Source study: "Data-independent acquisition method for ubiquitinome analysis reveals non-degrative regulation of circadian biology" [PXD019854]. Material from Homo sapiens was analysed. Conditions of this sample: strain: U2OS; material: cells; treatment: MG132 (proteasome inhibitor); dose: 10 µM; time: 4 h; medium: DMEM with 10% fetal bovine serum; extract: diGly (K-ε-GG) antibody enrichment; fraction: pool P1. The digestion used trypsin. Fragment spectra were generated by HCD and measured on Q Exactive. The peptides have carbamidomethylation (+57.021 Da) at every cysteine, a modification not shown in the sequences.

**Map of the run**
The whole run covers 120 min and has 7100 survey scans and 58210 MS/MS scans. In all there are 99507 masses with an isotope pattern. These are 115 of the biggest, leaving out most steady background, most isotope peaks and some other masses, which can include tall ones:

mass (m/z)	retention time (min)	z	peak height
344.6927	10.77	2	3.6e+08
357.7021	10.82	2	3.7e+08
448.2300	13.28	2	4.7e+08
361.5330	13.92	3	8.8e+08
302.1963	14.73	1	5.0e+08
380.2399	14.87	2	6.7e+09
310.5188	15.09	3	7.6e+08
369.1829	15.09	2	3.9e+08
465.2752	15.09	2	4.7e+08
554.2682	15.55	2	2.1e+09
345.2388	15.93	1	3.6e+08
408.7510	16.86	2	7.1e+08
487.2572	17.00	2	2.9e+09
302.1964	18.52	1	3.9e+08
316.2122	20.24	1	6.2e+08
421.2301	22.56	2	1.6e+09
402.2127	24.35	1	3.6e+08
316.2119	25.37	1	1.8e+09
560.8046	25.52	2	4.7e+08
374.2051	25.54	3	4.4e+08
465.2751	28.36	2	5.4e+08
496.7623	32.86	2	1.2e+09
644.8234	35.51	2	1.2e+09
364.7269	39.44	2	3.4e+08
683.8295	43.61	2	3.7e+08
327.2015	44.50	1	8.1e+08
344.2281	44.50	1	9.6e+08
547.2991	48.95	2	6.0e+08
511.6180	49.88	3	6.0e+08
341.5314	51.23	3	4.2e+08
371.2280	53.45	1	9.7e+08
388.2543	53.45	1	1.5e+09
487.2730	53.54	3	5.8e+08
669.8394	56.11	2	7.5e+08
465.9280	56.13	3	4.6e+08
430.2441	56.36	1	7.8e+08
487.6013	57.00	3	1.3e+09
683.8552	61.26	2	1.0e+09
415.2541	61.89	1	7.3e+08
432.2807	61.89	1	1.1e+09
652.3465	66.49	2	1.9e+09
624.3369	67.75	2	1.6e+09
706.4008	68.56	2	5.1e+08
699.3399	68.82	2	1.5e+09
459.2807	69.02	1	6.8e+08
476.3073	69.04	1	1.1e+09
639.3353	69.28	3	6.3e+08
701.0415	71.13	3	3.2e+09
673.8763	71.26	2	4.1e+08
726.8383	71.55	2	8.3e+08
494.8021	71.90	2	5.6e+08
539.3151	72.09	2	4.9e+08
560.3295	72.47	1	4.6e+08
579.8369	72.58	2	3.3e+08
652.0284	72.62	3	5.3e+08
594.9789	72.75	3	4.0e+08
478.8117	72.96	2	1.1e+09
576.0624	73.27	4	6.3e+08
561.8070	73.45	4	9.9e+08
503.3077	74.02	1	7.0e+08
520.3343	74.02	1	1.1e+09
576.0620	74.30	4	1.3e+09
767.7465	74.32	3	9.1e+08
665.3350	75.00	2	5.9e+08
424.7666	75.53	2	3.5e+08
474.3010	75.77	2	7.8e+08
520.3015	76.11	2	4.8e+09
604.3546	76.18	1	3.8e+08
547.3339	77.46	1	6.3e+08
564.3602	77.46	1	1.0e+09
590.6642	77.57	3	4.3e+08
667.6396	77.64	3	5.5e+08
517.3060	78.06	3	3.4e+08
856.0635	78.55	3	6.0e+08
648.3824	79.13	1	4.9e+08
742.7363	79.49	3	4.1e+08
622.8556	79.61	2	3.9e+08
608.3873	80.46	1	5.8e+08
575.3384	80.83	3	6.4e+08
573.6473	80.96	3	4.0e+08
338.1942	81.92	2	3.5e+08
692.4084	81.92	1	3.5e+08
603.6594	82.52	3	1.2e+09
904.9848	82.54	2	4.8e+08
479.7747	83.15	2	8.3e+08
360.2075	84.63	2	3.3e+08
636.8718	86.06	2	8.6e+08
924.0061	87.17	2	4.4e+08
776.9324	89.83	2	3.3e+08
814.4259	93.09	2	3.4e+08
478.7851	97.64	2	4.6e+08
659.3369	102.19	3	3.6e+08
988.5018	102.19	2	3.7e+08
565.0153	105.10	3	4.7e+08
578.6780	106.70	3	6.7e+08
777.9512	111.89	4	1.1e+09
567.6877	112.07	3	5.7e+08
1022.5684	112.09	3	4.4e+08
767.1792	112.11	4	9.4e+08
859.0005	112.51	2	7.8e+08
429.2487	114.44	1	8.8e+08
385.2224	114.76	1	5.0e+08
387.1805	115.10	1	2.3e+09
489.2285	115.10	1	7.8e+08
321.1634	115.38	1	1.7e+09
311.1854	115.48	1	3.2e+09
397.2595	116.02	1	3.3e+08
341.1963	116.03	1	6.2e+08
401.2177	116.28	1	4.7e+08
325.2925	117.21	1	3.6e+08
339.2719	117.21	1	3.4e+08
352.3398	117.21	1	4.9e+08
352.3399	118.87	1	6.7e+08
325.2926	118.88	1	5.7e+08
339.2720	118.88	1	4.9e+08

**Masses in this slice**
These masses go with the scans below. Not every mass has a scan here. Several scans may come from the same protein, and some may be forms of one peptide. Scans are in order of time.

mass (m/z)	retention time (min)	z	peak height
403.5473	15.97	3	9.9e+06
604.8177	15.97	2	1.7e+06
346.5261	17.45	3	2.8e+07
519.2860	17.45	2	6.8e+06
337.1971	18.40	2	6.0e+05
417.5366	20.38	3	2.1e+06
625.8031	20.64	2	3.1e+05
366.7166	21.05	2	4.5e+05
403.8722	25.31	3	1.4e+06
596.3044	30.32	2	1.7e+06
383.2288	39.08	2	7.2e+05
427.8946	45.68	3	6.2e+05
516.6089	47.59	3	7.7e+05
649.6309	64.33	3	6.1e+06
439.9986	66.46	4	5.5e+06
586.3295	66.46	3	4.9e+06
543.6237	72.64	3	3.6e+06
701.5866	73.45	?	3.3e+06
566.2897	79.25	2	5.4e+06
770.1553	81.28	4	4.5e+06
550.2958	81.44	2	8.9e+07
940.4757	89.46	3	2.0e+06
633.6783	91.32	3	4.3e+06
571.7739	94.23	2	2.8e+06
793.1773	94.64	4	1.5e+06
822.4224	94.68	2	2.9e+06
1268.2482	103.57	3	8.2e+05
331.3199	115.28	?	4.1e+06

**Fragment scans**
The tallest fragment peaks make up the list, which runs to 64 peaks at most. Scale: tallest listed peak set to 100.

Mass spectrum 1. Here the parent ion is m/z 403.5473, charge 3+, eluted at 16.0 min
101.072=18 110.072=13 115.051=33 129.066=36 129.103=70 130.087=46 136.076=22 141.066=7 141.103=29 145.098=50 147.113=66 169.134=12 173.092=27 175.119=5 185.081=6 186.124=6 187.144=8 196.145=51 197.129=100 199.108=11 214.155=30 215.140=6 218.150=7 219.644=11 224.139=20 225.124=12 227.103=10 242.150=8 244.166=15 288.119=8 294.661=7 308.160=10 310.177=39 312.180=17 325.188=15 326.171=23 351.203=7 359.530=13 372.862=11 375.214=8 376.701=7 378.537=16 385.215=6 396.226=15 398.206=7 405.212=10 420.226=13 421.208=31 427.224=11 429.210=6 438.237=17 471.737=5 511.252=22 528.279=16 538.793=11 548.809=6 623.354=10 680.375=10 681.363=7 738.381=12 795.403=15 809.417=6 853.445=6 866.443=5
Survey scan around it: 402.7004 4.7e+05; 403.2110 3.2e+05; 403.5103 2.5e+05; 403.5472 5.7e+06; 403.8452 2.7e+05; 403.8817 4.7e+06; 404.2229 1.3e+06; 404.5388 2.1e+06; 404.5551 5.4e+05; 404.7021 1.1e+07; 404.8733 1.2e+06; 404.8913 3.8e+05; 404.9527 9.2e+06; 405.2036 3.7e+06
Peptide matches:
#1 QITADK(gg)QYK, probability 0.99
From: ADP/ATP translocase 2 (SLC25A5, P05141)
Peak labels:
  101.072 a_1
  129.103 y_1-H2O
  130.087 y_1-NH3
  136.076 Imm-Y
  147.113 y_1
  214.155 a_2
  224.139 b_2-H2O
  225.124 b_2-NH3
  242.150 b_2
  288.119 int TAD
  310.177 y_2
  325.188 b_3-H2O
  326.171 b_3-NH3
  396.226 b_4-H2O
  398.206 y_5++
  420.226 y_3-H2O
  421.208 y_3-NH3
  429.210 int ADK(gg)
  438.237 y_3
  511.252 b_5-H2O
  680.375 y_4
  795.403 y_5
  866.443 y_6

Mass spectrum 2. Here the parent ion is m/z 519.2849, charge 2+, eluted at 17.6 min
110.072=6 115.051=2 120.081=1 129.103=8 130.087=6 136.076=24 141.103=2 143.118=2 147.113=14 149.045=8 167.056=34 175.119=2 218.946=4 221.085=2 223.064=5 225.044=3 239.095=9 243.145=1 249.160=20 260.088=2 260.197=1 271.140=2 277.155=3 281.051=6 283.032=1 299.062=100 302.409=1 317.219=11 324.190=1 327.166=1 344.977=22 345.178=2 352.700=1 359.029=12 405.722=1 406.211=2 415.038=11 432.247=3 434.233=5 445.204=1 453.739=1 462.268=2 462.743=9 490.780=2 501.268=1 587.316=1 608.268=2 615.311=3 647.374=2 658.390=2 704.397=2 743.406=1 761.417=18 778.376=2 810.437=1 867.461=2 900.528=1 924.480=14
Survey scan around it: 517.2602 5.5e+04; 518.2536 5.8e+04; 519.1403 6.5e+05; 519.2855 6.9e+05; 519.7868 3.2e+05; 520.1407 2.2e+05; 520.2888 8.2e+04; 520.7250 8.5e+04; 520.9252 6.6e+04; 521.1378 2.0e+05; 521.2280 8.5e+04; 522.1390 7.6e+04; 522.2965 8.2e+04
Peptide matches:
#1 IYK(gg)SDGIK, probability 0.99
From: ADP/ATP translocase 2 (SLC25A5, P05141)
Peak labels:
  129.103 y_1-H2O
  130.087 y_1-NH3
  136.076 Imm-Y
  147.113 y_1
  249.160 a_2
  260.088 int SDG
  260.197 y_2
  277.155 b_2
  317.219 y_3
  432.247 y_4
  445.204 int K(gg)SD
  453.739 y_7-H2O++
  462.743 y_7++
  501.268 y_5-H2O
  608.268 int YK(gg)SD
  743.406 y_6-H2O
  761.417 y_6
  778.376 b_6
  924.480 y_7

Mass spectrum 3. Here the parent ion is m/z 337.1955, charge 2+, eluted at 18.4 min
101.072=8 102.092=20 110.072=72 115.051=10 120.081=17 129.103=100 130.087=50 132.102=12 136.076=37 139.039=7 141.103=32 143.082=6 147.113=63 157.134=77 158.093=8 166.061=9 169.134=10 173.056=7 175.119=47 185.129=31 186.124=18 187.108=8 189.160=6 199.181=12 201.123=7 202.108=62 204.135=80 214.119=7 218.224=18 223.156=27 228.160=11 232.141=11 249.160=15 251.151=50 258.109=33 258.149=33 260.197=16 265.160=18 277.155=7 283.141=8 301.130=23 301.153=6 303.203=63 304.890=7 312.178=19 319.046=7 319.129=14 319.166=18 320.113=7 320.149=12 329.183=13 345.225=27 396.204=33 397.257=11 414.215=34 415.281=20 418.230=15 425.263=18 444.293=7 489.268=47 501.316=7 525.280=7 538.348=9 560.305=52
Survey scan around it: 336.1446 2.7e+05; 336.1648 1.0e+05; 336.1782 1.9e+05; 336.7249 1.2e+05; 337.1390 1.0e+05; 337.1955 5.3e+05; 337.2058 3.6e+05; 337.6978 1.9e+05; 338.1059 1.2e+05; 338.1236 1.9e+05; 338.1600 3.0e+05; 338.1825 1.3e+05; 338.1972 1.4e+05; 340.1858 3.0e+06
Peptide matches:
#1 LAADVGK, probability 0.90
From: ADP/ATP translocase 2 (SLC25A5, P05141) (or a close relative)
Peak labels:
  129.103 y_1-H2O
  130.087 y_1-NH3
  147.113 y_1
  157.134 a_2
  185.129 b_2
  186.124 y_2-H2O
  187.108 y_2-NH3
  204.135 y_2
  258.109 int AAD
  303.203 y_3
  418.230 y_4
  489.268 y_5
  560.305 y_6

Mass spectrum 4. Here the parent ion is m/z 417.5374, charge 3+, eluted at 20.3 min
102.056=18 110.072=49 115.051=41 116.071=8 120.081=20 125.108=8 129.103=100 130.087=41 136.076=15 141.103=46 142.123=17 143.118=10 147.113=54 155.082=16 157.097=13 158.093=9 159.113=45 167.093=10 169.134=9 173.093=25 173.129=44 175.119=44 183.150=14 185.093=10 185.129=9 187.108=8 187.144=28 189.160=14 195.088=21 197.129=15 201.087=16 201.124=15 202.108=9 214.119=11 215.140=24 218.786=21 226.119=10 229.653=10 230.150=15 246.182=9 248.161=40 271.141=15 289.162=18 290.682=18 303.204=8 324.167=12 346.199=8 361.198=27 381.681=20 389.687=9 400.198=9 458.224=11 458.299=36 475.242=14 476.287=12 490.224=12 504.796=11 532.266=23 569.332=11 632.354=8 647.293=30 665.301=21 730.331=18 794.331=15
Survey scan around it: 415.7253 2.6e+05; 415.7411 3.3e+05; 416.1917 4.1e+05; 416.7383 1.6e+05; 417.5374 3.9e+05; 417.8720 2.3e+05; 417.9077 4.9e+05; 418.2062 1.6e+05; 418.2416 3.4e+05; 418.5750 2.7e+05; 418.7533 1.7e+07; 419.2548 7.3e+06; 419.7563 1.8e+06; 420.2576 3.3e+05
Peptide matches:
#1 LTK(gg)M(ox)DGNWR, probability 0.99
From: Calpain-2 catalytic subunit (CAPN2, P17655)
Peak labels:
  158.093 y_1-NH3
  175.119 y_1
  187.144 a_2
  197.129 b_2-H2O
  215.140 b_2
  361.198 y_2
  475.242 y_3
  532.266 y_4
  647.293 y_5
  730.331 y_6-CH4SO
  794.331 y_6

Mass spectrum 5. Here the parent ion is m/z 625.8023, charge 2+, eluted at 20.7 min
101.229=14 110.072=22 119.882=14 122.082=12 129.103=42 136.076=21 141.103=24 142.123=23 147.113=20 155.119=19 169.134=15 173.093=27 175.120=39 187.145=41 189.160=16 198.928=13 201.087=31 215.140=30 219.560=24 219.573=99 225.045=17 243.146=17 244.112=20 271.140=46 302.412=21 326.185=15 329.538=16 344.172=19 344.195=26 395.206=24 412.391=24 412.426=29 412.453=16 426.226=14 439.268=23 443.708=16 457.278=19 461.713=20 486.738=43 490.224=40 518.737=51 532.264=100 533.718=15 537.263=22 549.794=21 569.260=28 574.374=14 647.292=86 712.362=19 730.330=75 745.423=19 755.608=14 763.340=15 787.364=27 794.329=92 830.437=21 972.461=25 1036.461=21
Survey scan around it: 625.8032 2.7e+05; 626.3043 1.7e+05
The same neutral mass as scan 4, in a different charge state and at about the same time. Recurring here: scan 4's b_2, y_1, y_4, y_5 and y_6.
Peptide matches:
#1 LTK(gg)M(ox)DGNWR, probability 0.99
From: Calpain-2 catalytic subunit (CAPN2, P17655)
Peak labels:
  175.120 y_1
  187.145 a_2
  215.140 b_2
  344.172 y_2-NH3
  439.268 b_3-H2O
  457.278 b_3
  486.738 y_7-CH4SO++
  518.737 y_7++
  532.264 y_4
  537.263 y_8-CH4SO++
  569.260 y_8++
  647.292 y_5
  712.362 b_6-CH4SO
  730.330 y_6-CH4SO
  794.329 y_6
  972.461 y_7-CH4SO
  1036.461 y_7

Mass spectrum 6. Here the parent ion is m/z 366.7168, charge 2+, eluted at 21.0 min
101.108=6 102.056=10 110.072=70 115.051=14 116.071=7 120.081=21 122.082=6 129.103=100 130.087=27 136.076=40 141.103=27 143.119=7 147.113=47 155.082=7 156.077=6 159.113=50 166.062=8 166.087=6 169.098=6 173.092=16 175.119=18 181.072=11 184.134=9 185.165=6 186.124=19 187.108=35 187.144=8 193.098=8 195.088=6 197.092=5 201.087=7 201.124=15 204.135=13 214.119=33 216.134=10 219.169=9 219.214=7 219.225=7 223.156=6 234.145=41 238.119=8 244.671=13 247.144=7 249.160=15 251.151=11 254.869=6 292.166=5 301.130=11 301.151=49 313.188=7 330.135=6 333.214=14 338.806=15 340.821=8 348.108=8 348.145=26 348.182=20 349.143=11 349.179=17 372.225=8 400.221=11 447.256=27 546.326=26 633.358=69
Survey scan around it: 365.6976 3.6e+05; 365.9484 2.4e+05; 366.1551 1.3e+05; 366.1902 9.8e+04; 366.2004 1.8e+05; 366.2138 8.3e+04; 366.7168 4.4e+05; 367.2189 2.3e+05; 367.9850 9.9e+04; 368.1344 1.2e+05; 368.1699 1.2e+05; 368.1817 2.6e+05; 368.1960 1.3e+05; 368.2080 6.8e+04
Peptide matches:
#1 VSVNVSK, probability 0.99
From: tRNA-splicing endonuclease subunit Sen2 (TSEN2, Q8NCE0)
Peak labels:
  101.108 Imm-K
  129.103 y_1-H2O
  130.087 y_1-NH3
  147.113 y_1
  159.113 a_2
  169.098 b_2-H2O
  187.108 b_2
  216.134 y_2-H2O
  234.145 y_2
  301.151 int SVN
  313.188 int VNV
  333.214 y_3
  372.225 a_4
  400.221 b_4
  447.256 y_4
  546.326 y_5
  633.358 y_6

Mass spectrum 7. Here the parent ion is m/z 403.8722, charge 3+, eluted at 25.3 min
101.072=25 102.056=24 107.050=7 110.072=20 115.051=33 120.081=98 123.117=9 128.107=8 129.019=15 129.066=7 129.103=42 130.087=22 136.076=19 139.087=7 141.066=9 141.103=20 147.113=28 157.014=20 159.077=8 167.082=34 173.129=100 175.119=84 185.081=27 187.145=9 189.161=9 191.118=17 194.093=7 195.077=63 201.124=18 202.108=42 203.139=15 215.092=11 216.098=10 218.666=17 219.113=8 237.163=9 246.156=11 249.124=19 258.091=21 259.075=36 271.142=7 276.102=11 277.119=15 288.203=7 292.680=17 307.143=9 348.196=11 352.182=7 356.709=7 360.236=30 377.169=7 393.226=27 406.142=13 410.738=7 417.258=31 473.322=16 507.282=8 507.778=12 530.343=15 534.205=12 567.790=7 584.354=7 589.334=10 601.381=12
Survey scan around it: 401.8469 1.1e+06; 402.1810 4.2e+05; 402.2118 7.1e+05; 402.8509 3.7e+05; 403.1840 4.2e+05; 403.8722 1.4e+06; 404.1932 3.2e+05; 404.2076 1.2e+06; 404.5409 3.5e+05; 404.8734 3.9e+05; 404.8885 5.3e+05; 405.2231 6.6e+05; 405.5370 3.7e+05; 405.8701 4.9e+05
Peptide matches:
#1 QM(ox)FEQLK(gg)R, probability 0.30
From: Polyadenylate-binding protein 4-like (PABPC4L, P0CB38), if the peptide is right
Peak labels:
  101.072 a_1
  102.056 Imm-E
  120.081 Imm-F
  175.119 y_1
  258.091 b_2-H2O
  259.075 b_2-NH3
  276.102 b_2
  406.142 b_3-NH3
  417.258 y_2
  530.343 y_3
  534.205 b_4-H2O

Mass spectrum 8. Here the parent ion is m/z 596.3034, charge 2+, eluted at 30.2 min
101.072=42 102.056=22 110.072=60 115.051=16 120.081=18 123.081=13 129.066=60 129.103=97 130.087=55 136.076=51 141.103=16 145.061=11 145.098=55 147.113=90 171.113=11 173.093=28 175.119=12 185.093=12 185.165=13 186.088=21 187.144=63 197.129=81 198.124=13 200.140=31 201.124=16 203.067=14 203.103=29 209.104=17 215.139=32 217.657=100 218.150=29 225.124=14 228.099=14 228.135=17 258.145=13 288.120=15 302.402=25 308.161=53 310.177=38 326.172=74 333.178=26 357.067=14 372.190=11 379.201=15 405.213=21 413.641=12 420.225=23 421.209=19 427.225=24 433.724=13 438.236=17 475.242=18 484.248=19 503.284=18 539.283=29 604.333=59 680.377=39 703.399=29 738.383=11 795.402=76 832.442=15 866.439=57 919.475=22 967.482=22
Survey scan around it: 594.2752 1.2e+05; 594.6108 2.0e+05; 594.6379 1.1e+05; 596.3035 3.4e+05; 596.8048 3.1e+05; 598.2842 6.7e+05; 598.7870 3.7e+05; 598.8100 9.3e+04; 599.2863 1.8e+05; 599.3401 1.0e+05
Relative to scan 1, this peptide measures about 17.03 Da lighter. The peaks in common include scan 1's y_1, y_2, y_3, y_4, y_5 and y_6. Shifted by that mass: scan 1's b_2 to 225.124.
Peptide matches:
#1 (pyro)-QITADK(gg)QYK, probability 0.99
From: ADP/ATP translocase 2 (SLC25A5, P05141)
Peak labels:
  101.072 Imm-Q
  129.103 y_1-H2O
  130.087 y_1-NH3
  136.076 Imm-Y
  147.113 y_1
  197.129 a_2
  225.124 b_2
  288.120 int TAD
  308.161 b_3-H2O
  310.177 y_2
  326.172 b_3
  379.201 b_4-H2O
  420.225 y_3-H2O
  421.209 y_3-NH3
  433.724 y_6++
  438.236 y_3
  475.242 y_7-H2O++
  484.248 y_7++
  680.377 y_4
  795.402 y_5
  866.439 y_6
  967.482 y_7

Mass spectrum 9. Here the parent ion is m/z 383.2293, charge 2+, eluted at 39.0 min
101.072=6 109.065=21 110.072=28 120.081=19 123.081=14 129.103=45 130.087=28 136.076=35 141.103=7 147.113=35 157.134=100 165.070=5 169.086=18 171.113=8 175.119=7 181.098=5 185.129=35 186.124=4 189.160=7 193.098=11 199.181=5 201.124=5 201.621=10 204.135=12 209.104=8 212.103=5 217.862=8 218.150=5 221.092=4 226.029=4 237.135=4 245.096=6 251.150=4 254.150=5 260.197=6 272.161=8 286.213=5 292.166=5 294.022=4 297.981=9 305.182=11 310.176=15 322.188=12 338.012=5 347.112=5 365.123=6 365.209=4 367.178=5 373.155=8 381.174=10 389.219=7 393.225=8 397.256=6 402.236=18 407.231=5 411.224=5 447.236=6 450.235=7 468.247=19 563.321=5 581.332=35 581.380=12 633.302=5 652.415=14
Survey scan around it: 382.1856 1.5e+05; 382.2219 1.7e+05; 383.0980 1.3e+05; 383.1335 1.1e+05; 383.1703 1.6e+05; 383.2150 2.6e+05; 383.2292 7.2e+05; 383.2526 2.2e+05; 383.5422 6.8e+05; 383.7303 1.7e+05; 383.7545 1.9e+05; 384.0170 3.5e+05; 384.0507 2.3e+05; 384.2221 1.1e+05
Peptide matches:
#1 ALLGTYK, probability 0.90
From: Lipopolysaccharide-induced tumor necrosis factor-alpha factor (LITAF, Q99732)
Peak labels:
  129.103 y_1-H2O
  130.087 y_1-NH3
  136.076 Imm-Y
  147.113 y_1
  157.134 a_2
  171.113 int LG
  185.129 b_2
  254.150 int LGT-H2O
  272.161 int LGT
  292.166 y_2-H2O
  310.176 y_2
  411.224 y_3
  450.235 y_4-H2O
  468.247 y_4
  563.321 y_5-H2O
  581.332 y_5

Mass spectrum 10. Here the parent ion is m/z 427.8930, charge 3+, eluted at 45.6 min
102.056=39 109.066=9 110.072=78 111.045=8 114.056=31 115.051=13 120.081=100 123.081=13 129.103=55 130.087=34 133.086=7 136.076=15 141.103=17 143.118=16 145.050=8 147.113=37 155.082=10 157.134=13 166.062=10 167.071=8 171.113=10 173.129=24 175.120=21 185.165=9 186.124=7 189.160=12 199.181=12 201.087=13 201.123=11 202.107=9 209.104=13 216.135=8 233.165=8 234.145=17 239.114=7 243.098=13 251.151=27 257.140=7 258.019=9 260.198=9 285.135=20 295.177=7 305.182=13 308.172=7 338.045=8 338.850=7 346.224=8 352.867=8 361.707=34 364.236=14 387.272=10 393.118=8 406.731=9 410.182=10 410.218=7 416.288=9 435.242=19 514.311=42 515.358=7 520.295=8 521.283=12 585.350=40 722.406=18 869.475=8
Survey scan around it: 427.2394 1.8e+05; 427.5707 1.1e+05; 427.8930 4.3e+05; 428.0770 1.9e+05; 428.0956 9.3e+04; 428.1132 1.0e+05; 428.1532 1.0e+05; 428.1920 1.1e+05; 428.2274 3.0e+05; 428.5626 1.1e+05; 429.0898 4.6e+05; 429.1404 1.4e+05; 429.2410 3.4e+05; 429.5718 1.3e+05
Peptide matches:
#1 (ac)-AEAVFHAPK(gg)R, probability 0.90
From: tRNA-splicing endonuclease subunit Sen2 (TSEN2, Q8NCE0)
Peak labels:
  102.056 Imm-E
  110.072 Imm-H
  114.056 b_1
  120.081 Imm-F
  175.120 y_1
  243.098 b_2
  361.707 y_5++
  435.242 y_6++
  514.311 y_3
  520.295 y_8++
  585.350 y_4
  722.406 y_5
  869.475 y_6

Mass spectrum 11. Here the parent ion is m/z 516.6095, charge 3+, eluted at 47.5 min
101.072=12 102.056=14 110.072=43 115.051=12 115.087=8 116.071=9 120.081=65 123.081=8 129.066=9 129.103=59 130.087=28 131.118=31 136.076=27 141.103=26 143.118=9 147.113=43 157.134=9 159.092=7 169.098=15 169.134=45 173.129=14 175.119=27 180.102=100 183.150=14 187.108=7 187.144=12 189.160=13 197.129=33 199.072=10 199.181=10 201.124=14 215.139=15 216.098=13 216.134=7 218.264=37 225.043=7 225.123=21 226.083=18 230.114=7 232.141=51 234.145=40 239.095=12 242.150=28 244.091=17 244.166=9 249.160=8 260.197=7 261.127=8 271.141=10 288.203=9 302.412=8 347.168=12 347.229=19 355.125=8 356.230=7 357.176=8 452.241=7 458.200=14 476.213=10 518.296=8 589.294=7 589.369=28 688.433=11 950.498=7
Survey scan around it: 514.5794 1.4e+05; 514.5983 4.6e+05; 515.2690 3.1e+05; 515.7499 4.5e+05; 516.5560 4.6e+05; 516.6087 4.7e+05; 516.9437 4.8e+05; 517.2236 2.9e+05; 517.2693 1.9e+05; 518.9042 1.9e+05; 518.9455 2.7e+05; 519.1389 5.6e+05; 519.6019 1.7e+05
Peptide matches:
#1 LQNELDM(ox)VK(gg)ISK, probability 0.99
From: DNA ligase 3 (LIG3, P49916)
Peak labels:
  101.072 Imm-Q
  102.056 Imm-E
  129.103 y_1-H2O
  130.087 y_1-NH3
  147.113 y_1
  216.134 y_2-H2O
  225.123 b_2-NH3
  234.145 y_2
  242.150 b_2
  347.229 y_3
  589.369 y_4
  688.433 y_5
  950.498 y_7

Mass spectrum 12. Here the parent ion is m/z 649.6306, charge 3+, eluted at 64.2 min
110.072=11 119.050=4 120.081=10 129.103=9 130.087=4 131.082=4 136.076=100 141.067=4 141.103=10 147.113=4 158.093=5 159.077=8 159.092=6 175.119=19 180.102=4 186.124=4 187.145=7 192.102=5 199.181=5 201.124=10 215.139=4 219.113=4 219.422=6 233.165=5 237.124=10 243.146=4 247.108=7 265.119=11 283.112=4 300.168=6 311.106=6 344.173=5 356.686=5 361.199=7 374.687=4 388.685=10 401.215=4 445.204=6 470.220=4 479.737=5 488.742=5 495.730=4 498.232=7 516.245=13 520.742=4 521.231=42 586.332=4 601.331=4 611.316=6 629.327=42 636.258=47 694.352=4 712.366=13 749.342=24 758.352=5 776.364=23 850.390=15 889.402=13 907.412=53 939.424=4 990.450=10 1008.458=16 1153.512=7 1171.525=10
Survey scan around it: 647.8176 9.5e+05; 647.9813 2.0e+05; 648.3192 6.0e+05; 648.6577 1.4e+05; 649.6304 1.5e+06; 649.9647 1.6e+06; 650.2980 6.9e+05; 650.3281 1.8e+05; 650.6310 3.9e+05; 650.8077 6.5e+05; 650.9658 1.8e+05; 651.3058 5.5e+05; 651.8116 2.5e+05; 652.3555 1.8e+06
Peptide matches:
#1 K(gg)GTDIM(ox)YTGTLDCWR, probability 0.99
From: ADP/ATP translocase 2 (SLC25A5, P05141)
Peak labels:
  131.082 int GT-CO
  136.076 Imm-Y
  141.067 int GT-H2O
  158.093 y_1-NH3
  159.077 int GT
  159.092 Imm-W
  175.119 y_1
  187.145 int TL-CO
  215.139 int TL
  237.124 int YT-CO
  247.108 int YT-H2O
  265.119 int YT
  283.112 int M(ox)Y-CO
  300.168 b_2
  311.106 int M(ox)Y
  344.173 y_2-NH3
  361.199 y_2
  388.685 b_6++
  401.215 b_3
  445.204 y_7-H2O++
  470.220 b_7++
  495.730 y_8-H2O++
  498.232 b_4-H2O
  516.245 b_4
  520.742 b_8++
  521.231 y_3
  601.331 a_5
  611.316 b_5-H2O
  629.327 b_5
  636.258 y_4
  712.366 b_6-CH4SO
  749.342 y_5
  758.352 b_6-H2O
  776.364 b_6
  850.390 y_6
  889.402 y_7-H2O
  907.412 y_7
  939.424 b_7
  990.450 y_8-H2O
  1008.458 y_8
  1153.512 y_9-H2O
  1171.525 y_9

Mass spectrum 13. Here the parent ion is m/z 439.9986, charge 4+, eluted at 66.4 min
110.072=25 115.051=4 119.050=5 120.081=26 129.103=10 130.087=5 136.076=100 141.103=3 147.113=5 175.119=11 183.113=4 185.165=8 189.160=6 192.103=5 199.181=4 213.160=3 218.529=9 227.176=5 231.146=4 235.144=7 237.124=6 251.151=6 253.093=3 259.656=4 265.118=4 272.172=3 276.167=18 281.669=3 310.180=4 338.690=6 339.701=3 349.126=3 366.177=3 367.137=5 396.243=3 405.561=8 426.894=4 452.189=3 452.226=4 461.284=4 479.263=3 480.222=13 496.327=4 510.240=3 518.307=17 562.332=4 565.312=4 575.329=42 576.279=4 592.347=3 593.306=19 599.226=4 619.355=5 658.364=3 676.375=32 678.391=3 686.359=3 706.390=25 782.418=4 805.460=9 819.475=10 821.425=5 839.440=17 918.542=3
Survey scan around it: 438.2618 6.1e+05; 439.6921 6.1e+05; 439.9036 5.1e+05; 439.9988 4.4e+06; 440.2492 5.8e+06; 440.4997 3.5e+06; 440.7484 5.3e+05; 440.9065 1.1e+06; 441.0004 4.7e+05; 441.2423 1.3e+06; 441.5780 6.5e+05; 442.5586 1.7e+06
Peptide matches:
#1 LNDHLLLVYTGK(gg)TR, probability 0.99
From: L-fucose kinase (FCSK, Q8N0W3)
Peak labels:
  110.072 Imm-H
  136.076 Imm-Y
  175.119 y_1
  185.165 int LV-CO
  199.181 int LL-CO
  213.160 int LV
  227.176 int LL
  237.124 int YT-CO
  251.151 int HL
  253.093 int DH
  259.656 y_3++
  265.118 int YT
  276.167 y_2
  338.690 y_5++
  366.177 int DHL
  367.137 int NDH
  452.226 a_4
  479.263 int DHLL
  480.222 b_4
  518.307 y_3
  565.312 a_5
  575.329 y_4
  576.279 b_5-NH3
  593.306 b_5
  658.364 y_5-H2O
  676.375 y_5
  678.391 a_6
  706.390 b_6
  819.475 b_7
  821.425 y_6-H2O
  839.440 y_6
  918.542 b_8

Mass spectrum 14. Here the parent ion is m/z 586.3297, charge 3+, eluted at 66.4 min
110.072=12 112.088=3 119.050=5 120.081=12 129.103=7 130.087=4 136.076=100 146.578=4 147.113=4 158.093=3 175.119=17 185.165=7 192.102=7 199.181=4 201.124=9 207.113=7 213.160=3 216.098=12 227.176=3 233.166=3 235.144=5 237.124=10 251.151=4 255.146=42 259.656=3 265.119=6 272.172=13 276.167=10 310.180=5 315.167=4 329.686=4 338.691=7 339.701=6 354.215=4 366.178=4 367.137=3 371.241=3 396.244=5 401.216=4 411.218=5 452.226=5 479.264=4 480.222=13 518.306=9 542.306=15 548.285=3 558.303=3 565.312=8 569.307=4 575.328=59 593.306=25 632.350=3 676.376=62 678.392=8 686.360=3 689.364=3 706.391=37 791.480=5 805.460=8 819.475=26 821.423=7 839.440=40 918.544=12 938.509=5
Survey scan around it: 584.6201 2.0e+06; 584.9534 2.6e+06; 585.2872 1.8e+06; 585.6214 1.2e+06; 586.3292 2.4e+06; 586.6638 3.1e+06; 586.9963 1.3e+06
The same neutral mass as scan 13, in a different charge state and at about the same time. Recurring here: that scan's y_1, y_2, y_3, y_3++, y_4, y_5, y_5++ and y_6.
Peptide matches:
#1 LNDHLLLVYTGK(gg)TR, probability 0.99
From: L-fucose kinase (FCSK, Q8N0W3)
Peak labels:
  110.072 Imm-H
  112.088 Imm-R-NH3
  136.076 Imm-Y
  158.093 y_1-NH3
  175.119 y_1
  185.165 int LV-CO
  199.181 int LL-CO
  213.160 int LV
  227.176 int LL
  237.124 int YT-CO
  251.151 int HL
  259.656 y_3++
  265.119 int YT
  276.167 y_2
  315.167 a_3
  329.686 y_5-H2O++
  338.691 y_5++
  366.178 int DHL
  367.137 int NDH
  401.216 int TGK(gg)
  411.218 y_6-H2O++
  452.226 a_4
  479.264 int DHLL
  480.222 b_4
  518.306 y_3
  558.303 y_4-NH3
  565.312 a_5
  575.328 y_4
  593.306 b_5
  676.376 y_5
  678.392 a_6
  689.364 b_6-NH3
  706.391 b_6
  791.480 a_7
  819.475 b_7
  821.423 y_6-H2O
  839.440 y_6
  918.544 b_8
  938.509 y_7

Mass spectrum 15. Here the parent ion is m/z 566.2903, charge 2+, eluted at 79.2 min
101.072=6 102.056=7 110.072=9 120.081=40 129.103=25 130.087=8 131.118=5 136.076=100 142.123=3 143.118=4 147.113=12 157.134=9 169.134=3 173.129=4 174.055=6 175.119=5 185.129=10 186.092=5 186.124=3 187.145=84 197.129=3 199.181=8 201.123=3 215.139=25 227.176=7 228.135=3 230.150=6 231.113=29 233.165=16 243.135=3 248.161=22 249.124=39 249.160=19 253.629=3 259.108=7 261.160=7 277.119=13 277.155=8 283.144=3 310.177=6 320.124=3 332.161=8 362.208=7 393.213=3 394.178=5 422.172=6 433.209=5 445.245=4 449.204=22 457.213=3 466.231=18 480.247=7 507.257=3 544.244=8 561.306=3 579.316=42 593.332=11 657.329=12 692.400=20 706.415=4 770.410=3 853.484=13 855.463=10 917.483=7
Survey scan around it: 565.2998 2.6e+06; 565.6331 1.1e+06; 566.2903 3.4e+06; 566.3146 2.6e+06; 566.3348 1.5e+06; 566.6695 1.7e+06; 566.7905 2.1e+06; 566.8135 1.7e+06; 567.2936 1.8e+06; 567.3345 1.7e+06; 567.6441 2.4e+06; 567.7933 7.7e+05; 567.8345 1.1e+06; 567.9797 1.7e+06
Peptide matches:
#1 EFYILW(diox)TK, probability 0.90
From: Calpain-2 catalytic subunit (CAPN2, P17655)
Peak labels:
  102.056 a_1
  120.081 Imm-F
  129.103 y_1-H2O
  130.087 y_1-NH3
  136.076 Imm-Y
  147.113 y_1
  199.181 int IL-CO
  227.176 int IL
  230.150 y_2-H2O
  248.161 y_2
  249.124 a_2
  249.160 int YI-CO
  259.108 b_2-H2O
  277.119 b_2
  277.155 int YI
  320.124 int W(diox)T
  332.161 int LW(diox)
  422.172 b_3-H2O
  433.209 int LW(diox)T
  445.245 int ILW(diox)
  449.204 y_3-NH3
  466.231 y_3
  561.306 y_4-H2O
  579.316 y_4
  692.400 y_5
  855.463 y_6

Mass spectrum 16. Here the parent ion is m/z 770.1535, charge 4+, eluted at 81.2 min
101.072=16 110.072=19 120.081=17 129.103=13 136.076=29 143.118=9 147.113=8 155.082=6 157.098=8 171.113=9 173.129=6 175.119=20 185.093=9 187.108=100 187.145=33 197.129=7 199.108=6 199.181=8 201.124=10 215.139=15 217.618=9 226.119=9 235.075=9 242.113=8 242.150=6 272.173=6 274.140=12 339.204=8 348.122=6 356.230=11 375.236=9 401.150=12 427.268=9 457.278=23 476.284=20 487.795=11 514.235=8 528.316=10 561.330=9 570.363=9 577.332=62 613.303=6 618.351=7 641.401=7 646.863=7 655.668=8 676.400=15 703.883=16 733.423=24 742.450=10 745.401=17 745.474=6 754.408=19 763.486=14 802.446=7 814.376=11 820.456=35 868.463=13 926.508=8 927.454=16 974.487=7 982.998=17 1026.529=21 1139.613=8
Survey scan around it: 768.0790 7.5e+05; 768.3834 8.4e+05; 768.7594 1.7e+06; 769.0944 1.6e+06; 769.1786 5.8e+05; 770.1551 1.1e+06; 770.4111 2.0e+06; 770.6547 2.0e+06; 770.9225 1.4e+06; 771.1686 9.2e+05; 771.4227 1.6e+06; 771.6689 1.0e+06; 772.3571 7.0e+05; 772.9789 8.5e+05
Peptide matches:
#1 TLK(gg)LATPTYGDLNHLVSATM(ox)SGVTTSLR, probability 0.90
From: Tubulin beta-3 chain (TUBB3, Q13509)
Peak labels:
  110.072 Imm-H
  129.103 int GV-CO
  136.076 Imm-Y
  157.098 int GV
  171.113 int TP-CO
  173.129 int VT-CO
  175.119 y_1
  187.108 int VS
  187.145 a_2
  197.129 b_2-H2O
  199.108 int TP
  201.124 int VT
  215.139 b_2
  235.075 int M(ox)S
  356.230 int LK(gg)
  375.236 y_3
  427.268 int K(gg)LA
  457.278 b_3
  476.284 y_4
  528.316 int K(gg)LAT
  570.363 b_4
  577.332 y_5
  641.401 b_5
  676.400 y_6
  733.423 y_7
  742.450 b_6
  802.446 y_8-H2O
  820.456 y_8
  868.463 b_15-NH3++
  926.508 b_16++

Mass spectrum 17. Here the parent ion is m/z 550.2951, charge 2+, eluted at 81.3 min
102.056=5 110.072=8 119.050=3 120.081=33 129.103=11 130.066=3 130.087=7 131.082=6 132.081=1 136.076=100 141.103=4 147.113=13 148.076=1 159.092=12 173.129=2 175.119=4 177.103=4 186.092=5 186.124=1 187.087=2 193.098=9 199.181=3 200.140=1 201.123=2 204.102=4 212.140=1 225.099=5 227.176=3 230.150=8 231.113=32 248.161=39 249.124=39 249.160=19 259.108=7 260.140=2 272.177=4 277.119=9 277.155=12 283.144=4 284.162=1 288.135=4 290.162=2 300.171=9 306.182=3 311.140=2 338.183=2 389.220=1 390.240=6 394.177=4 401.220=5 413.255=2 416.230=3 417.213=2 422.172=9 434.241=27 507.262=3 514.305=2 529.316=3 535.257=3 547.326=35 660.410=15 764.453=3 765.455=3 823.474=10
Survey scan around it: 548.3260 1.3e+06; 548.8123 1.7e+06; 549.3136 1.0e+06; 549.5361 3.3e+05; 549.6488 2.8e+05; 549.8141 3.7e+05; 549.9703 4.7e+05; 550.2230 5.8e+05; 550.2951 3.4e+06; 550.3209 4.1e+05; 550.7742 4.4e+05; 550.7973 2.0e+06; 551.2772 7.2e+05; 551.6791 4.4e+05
Against scan 15, this peptide measures about 31.99 Da lighter. The peaks in common include scan 15's b_2, y_1 and y_2. Shifted by that mass: that scan's y_3 to 434.241, y_4 to 547.326, y_5 to 660.410, y_6 to 823.474.
Peptide matches:
#1 EFYILWTK, probability 0.99
From: Calpain-2 catalytic subunit (CAPN2, P17655)
Peak labels:
  102.056 a_1
  120.081 Imm-F
  129.103 y_1-H2O
  130.087 y_1-NH3
  136.076 Imm-Y
  147.113 y_1
  159.092 Imm-W
  199.181 int IL-CO
  227.176 int IL
  230.150 y_2-H2O
  248.161 y_2
  249.124 a_2
  249.160 int YI-CO
  259.108 b_2-H2O
  260.140 int WT-CO
  272.177 int LW-CO
  277.119 b_2
  277.155 int YI
  283.144 int FY-CO
  288.135 int WT
  300.171 int LW
  311.140 int FY
  390.240 int YIL
  401.220 int LWT
  413.255 int ILW
  416.230 y_3-H2O
  417.213 y_3-NH3
  422.172 b_3-H2O
  434.241 y_3
  514.305 int ILWT
  529.316 y_4-H2O
  535.257 b_4-H2O
  547.326 y_4
  660.410 y_5
  823.474 y_6

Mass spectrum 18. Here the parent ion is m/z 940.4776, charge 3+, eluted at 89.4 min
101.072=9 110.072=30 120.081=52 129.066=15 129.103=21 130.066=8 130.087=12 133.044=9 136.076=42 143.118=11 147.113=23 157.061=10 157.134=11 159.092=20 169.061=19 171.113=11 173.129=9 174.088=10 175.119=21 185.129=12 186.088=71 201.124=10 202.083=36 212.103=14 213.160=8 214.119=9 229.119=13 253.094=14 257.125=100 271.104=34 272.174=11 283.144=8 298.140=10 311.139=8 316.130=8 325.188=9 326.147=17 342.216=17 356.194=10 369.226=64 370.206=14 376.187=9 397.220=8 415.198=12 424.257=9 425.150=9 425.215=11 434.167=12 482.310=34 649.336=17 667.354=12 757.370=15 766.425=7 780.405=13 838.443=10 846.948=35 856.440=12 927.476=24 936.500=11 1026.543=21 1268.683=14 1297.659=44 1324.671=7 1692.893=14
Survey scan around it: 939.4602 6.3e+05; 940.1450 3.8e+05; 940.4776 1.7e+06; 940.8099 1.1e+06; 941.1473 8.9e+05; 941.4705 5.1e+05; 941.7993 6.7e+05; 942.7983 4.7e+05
Peptide matches:
#1 NSSYFVEWIPNNVK(gg)VAVCDIPPR at M+1, probability 0.99
From: Tubulin beta-3 chain (TUBB3, Q13509) (or a close relative)
Peak labels:
  120.081 Imm-F
  133.044 Imm-C(cam)
  136.076 Imm-Y
  159.092 Imm-W
  174.088 a_2
  175.119 y_1
  202.083 b_2
  271.104 b_3-H2O
  272.174 y_2
  325.188 int IPN
  326.147 int PNN
  369.226 y_3
  376.187 int FVE
  415.198 int VEW
  425.215 int PNNV
  434.167 b_4-H2O
  482.310 y_4
  667.354 int PNNVK(gg)
  757.370 y_6
  766.425 int PNNVK(gg)V
  838.443 y_14-NH3++
  846.948 y_14++
  856.440 y_7
  927.476 y_8
  1026.543 y_9
  1268.683 y_10
  1692.893 y_14

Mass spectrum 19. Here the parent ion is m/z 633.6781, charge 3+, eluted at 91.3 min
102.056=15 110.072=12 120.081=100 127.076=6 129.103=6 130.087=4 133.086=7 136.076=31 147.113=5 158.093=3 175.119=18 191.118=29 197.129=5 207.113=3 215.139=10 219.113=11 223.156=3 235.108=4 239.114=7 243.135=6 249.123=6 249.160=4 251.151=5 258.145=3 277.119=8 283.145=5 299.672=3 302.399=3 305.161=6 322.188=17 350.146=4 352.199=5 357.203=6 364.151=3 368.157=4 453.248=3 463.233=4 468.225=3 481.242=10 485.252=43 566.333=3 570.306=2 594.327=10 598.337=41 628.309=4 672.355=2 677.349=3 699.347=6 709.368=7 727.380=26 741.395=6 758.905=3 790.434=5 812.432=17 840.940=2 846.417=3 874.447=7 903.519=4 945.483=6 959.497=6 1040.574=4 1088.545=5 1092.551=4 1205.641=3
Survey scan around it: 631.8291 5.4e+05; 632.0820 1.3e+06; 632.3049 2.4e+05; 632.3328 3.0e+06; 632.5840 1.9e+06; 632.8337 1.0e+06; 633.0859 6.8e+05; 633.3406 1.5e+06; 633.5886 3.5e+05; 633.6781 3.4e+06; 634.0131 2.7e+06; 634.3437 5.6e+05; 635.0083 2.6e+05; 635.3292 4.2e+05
Peptide matches: not identified

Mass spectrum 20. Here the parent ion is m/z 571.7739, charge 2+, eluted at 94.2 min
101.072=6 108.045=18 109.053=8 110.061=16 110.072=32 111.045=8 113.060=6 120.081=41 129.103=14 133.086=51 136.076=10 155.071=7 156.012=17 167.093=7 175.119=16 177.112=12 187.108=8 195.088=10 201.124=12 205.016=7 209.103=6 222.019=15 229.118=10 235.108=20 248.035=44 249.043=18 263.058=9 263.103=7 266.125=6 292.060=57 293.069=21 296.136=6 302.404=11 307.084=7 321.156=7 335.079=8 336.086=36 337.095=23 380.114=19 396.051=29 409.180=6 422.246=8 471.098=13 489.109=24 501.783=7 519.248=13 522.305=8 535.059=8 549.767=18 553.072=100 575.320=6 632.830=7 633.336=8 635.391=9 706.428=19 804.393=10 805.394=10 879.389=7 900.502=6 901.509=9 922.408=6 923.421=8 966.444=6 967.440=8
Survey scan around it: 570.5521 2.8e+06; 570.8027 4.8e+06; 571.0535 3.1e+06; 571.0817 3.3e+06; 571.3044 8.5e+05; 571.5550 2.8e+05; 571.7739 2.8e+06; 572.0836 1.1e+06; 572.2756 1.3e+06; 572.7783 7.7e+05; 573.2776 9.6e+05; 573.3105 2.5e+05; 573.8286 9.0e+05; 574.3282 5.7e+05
Peptide matches: none found
Seems to contain ions of: KFDLGQDVIDFTGHALALYR (4+, m/z 570.55): y_1 175.119, y_4 522.305, y_5 635.391, y_6 706.428, b_7 804.393, y_8 900.502

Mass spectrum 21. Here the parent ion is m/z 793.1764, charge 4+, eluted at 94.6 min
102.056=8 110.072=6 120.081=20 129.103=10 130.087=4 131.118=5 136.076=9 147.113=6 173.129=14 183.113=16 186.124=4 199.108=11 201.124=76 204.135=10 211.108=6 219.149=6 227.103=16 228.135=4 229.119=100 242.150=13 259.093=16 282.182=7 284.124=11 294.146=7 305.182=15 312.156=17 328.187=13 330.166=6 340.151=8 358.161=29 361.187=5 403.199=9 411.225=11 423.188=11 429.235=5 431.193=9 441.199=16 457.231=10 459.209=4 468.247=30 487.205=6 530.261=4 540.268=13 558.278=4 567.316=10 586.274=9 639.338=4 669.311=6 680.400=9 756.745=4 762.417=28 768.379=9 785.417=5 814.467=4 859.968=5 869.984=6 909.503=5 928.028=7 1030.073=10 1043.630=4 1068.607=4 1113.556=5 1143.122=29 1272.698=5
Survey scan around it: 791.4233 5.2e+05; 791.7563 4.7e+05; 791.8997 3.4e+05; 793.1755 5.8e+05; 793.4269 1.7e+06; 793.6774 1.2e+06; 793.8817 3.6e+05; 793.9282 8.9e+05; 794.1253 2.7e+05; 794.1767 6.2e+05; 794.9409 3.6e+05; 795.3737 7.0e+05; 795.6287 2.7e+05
Peptide matches:
#1 VEVEEVTVPEGFVQK(gg)LNDHLLLVYTGK, probability 0.99
From: L-fucose kinase (FCSK, Q8N0W3)
Peak labels:
  102.056 Imm-E
  110.072 Imm-H
  120.081 Imm-F
  129.103 y_1-H2O
  130.087 y_1-NH3
  136.076 Imm-Y
  147.113 y_1
  186.124 y_2-H2O
  199.108 int PE-CO
  201.124 a_2
  204.135 y_2
  211.108 b_2-H2O
  227.103 int PE
  228.135 int VQ
  229.119 b_2
  259.093 int EE
  284.124 int PEG
  305.182 y_3
  312.156 int EVT-H2O
  328.187 b_3
  330.166 int EVT
  340.151 int EVE-H2O
  358.161 int EVE
  429.235 a_4
  431.193 int PEGF
  457.231 b_4
  459.209 int EEVT
  468.247 y_4
  487.205 int EVEE
  530.261 int PEGFV
  558.278 a_5
  567.316 y_5
  586.274 b_5
  680.400 y_6
  762.417 y_19+++
  768.379 b_7-H2O
  814.467 y_13++
  869.984 y_14-NH3++
  928.028 y_15++
  1030.073 y_17++
  1043.630 y_9
  1143.122 y_19++
  1272.698 y_11

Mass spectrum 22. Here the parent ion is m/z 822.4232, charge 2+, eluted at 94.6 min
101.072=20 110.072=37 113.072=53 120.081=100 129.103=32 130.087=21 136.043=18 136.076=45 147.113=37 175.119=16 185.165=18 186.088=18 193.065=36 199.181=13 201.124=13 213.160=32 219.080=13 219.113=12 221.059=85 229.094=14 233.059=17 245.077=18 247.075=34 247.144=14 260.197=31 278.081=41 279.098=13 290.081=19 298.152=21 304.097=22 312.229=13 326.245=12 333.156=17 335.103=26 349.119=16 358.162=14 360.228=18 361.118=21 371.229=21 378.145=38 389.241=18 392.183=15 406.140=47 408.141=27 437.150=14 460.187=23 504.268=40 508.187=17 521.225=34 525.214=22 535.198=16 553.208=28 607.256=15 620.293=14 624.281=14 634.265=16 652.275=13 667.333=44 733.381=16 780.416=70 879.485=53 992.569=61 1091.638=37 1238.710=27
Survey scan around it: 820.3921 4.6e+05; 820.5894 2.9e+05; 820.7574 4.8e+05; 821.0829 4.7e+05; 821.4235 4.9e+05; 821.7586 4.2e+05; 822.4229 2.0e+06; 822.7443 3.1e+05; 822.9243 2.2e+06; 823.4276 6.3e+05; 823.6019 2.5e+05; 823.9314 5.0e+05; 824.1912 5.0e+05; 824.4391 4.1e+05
Peptide matches:
#1 GM(diox)GGAFVLVLYDEIK, probability 0.45
#2 GM(diox)GGAFVLVLYDELK, probability 0.45
From: ADP/ATP translocase 2 (SLC25A5, P05141) (or a close relative)
Peak labels under the best match:
  120.081 Imm-F
  129.103 y_1-H2O
  130.087 y_1-NH3
  136.076 Imm-Y
  147.113 y_1
  185.165 int VL-CO
  186.088 int GGA
  193.065 a_2
  213.160 int VL
  219.113 int AF
  221.059 b_2
  245.077 int DE
  247.144 int FV
  260.197 y_2
  278.081 b_3
  279.098 int YD
  312.229 int VLV
  326.245 int LVL
  333.156 int GGAF
  335.103 b_4
  349.119 int M(diox)GGA
  358.162 int DEI
  360.228 int FVL
  371.229 y_3-H2O
  378.145 a_5
  389.241 y_3
  392.183 int LYD
  406.140 b_5
  408.141 int YDE
  504.268 y_4
  521.225 int LYDE
  525.214 a_6
  535.198 b_6-H2O
  553.208 b_6
  624.281 a_7
  634.265 b_7-H2O
  652.275 b_7
  667.333 y_5
  780.416 y_6
  879.485 y_7
  992.569 y_8
  1091.638 y_9
  1238.710 y_10

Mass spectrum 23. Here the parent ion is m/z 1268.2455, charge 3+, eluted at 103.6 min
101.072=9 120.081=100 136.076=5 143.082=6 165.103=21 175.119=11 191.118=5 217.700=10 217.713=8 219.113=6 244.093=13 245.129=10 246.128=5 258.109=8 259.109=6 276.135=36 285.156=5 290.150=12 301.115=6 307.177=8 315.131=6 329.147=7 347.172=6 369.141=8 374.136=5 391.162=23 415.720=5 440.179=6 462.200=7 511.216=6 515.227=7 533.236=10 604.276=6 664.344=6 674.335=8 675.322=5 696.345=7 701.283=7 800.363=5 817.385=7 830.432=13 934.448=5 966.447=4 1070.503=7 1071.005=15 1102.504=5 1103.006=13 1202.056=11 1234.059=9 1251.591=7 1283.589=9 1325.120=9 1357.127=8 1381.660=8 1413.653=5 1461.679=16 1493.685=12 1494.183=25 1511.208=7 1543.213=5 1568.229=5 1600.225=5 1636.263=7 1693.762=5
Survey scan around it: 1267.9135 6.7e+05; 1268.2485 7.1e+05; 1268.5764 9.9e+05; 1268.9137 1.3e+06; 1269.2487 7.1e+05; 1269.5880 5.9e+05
Peptide matches:
#1 AAFQDANVCLFVFDCIYFN(deam)DVSLM(ox)DRPLCER, probability 0.90
From: DNA ligase 3 (LIG3, P49916)
Peak labels:
  101.072 Imm-Q
  120.081 Imm-F
  136.076 Imm-Y
  143.082 b_2
  175.119 y_1
  191.118 int AF-CO
  219.113 int AF
  244.093 int QD
  276.135 int FQ
  285.156 int ANV
  290.150 b_3
  301.115 int DAN
  315.131 int QDA
  347.172 int AFQ
  391.162 int FQD
  415.720 y_6++
  462.200 int AFQD
  515.227 b_5-H2O
  533.236 b_5
  604.276 b_6
  664.344 y_11-CH4SO++
  674.335 y_5
  696.345 y_11++
  701.283 b_7-NH3
  800.363 b_8-NH3
  817.385 b_8
  830.432 y_6
  966.447 y_15++
  1071.005 y_17-CH4SO++
  1103.006 y_17++
  1234.059 y_19++
  1283.589 y_20++
  1325.120 y_21-CH4SO++
  1357.127 y_21++
  1381.660 y_22-CH4SO++
  1413.653 y_22++
  1461.679 y_23-CH4SO++
  1493.685 y_23++
  1494.183 y_23++ 13C
  1511.208 y_24-CH4SO++
  1543.213 y_24++
  1568.229 y_25-CH4SO++
  1600.225 y_25++

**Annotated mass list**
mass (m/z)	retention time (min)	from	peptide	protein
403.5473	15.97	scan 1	QITADK(gg)QYK	SLC25A5
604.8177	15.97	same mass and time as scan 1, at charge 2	QITADK(gg)QYK	SLC25A5
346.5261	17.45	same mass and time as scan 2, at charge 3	IYK(gg)SDGIK	SLC25A5
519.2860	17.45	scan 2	IYK(gg)SDGIK	SLC25A5
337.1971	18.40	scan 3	LAADVGK	SLC25A5 (or a close relative)
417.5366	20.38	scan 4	LTK(gg)M(ox)DGNWR	CAPN2
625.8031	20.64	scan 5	LTK(gg)M(ox)DGNWR	CAPN2
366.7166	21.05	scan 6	VSVNVSK	TSEN2
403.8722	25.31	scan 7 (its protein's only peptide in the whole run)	QM(ox)FEQLK(gg)R (only a guess)	PABPC4L, if the peptide is right (rests on one peptide)
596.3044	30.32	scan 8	(pyro)-QITADK(gg)QYK	SLC25A5
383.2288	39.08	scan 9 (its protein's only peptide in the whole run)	ALLGTYK	LITAF (rests on one peptide)
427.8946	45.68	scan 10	(ac)-AEAVFHAPK(gg)R	TSEN2
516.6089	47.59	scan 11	LQNELDM(ox)VK(gg)ISK	LIG3
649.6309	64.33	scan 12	K(gg)GTDIM(ox)YTGTLDCWR	SLC25A5
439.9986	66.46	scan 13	LNDHLLLVYTGK(gg)TR	FCSK
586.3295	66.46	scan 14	LNDHLLLVYTGK(gg)TR	FCSK
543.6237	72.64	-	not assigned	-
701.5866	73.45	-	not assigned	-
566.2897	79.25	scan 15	EFYILW(diox)TK	CAPN2
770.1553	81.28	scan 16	TLK(gg)LATPTYGDLNHLVSATM(ox)SGVTTSLR	TUBB3
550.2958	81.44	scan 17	EFYILWTK	CAPN2
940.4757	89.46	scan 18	NSSYFVEWIPNNVK(gg)VAVCDIPPR at M+1	TUBB3 (or a close relative)
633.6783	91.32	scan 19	not assigned	-
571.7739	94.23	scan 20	not assigned	-
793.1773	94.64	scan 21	VEVEEVTVPEGFVQK(gg)LNDHLLLVYTGK	FCSK
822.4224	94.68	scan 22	GM(diox)GGAFVLVLYDEIK (I or L uncertain)	SLC25A5 (or a close relative)
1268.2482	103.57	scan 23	AAFQDANVCLFVFDCIYFN(deam)DVSLM(ox)DRPLCER	LIG3
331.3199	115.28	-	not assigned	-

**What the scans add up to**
- Scans 1, 2, 3, 8, 12 and 22: 5 peptides of ADP/ATP translocase 2 (SLC25A5, P05141). These scans cover residues 44-52, 141-147, 164-171, 245-259 and 281-295 of its 298 residues. 2 of the peptides could also come from a close relative.
- Scans 4, 5, 15 and 17: 2 peptides of Calpain-2 catalytic subunit (CAPN2, P17655). These scans cover residues 358-366 and 596-603 of its 700 residues.
- Scans 6 and 10: 2 peptides of tRNA-splicing endonuclease subunit Sen2 (TSEN2, Q8NCE0). These scans cover residues 2-11 and 410-416 of its 465 residues.
- Scans 11 and 23: 2 peptides of DNA ligase 3 (LIG3, P49916). These scans cover residues 583-613 and 741-752 of its 1009 residues.
- Scans 13, 14 and 21: 2 peptides of L-fucose kinase (FCSK, Q8N0W3). These scans cover residues 908-936 of its 1084 residues.
- Scans 16 and 18: 2 peptides of Tubulin beta-3 chain (TUBB3, Q13509). These scans cover residues 214-241 and 337-359 of its 450 residues. 1 of the peptides could also come from a close relative.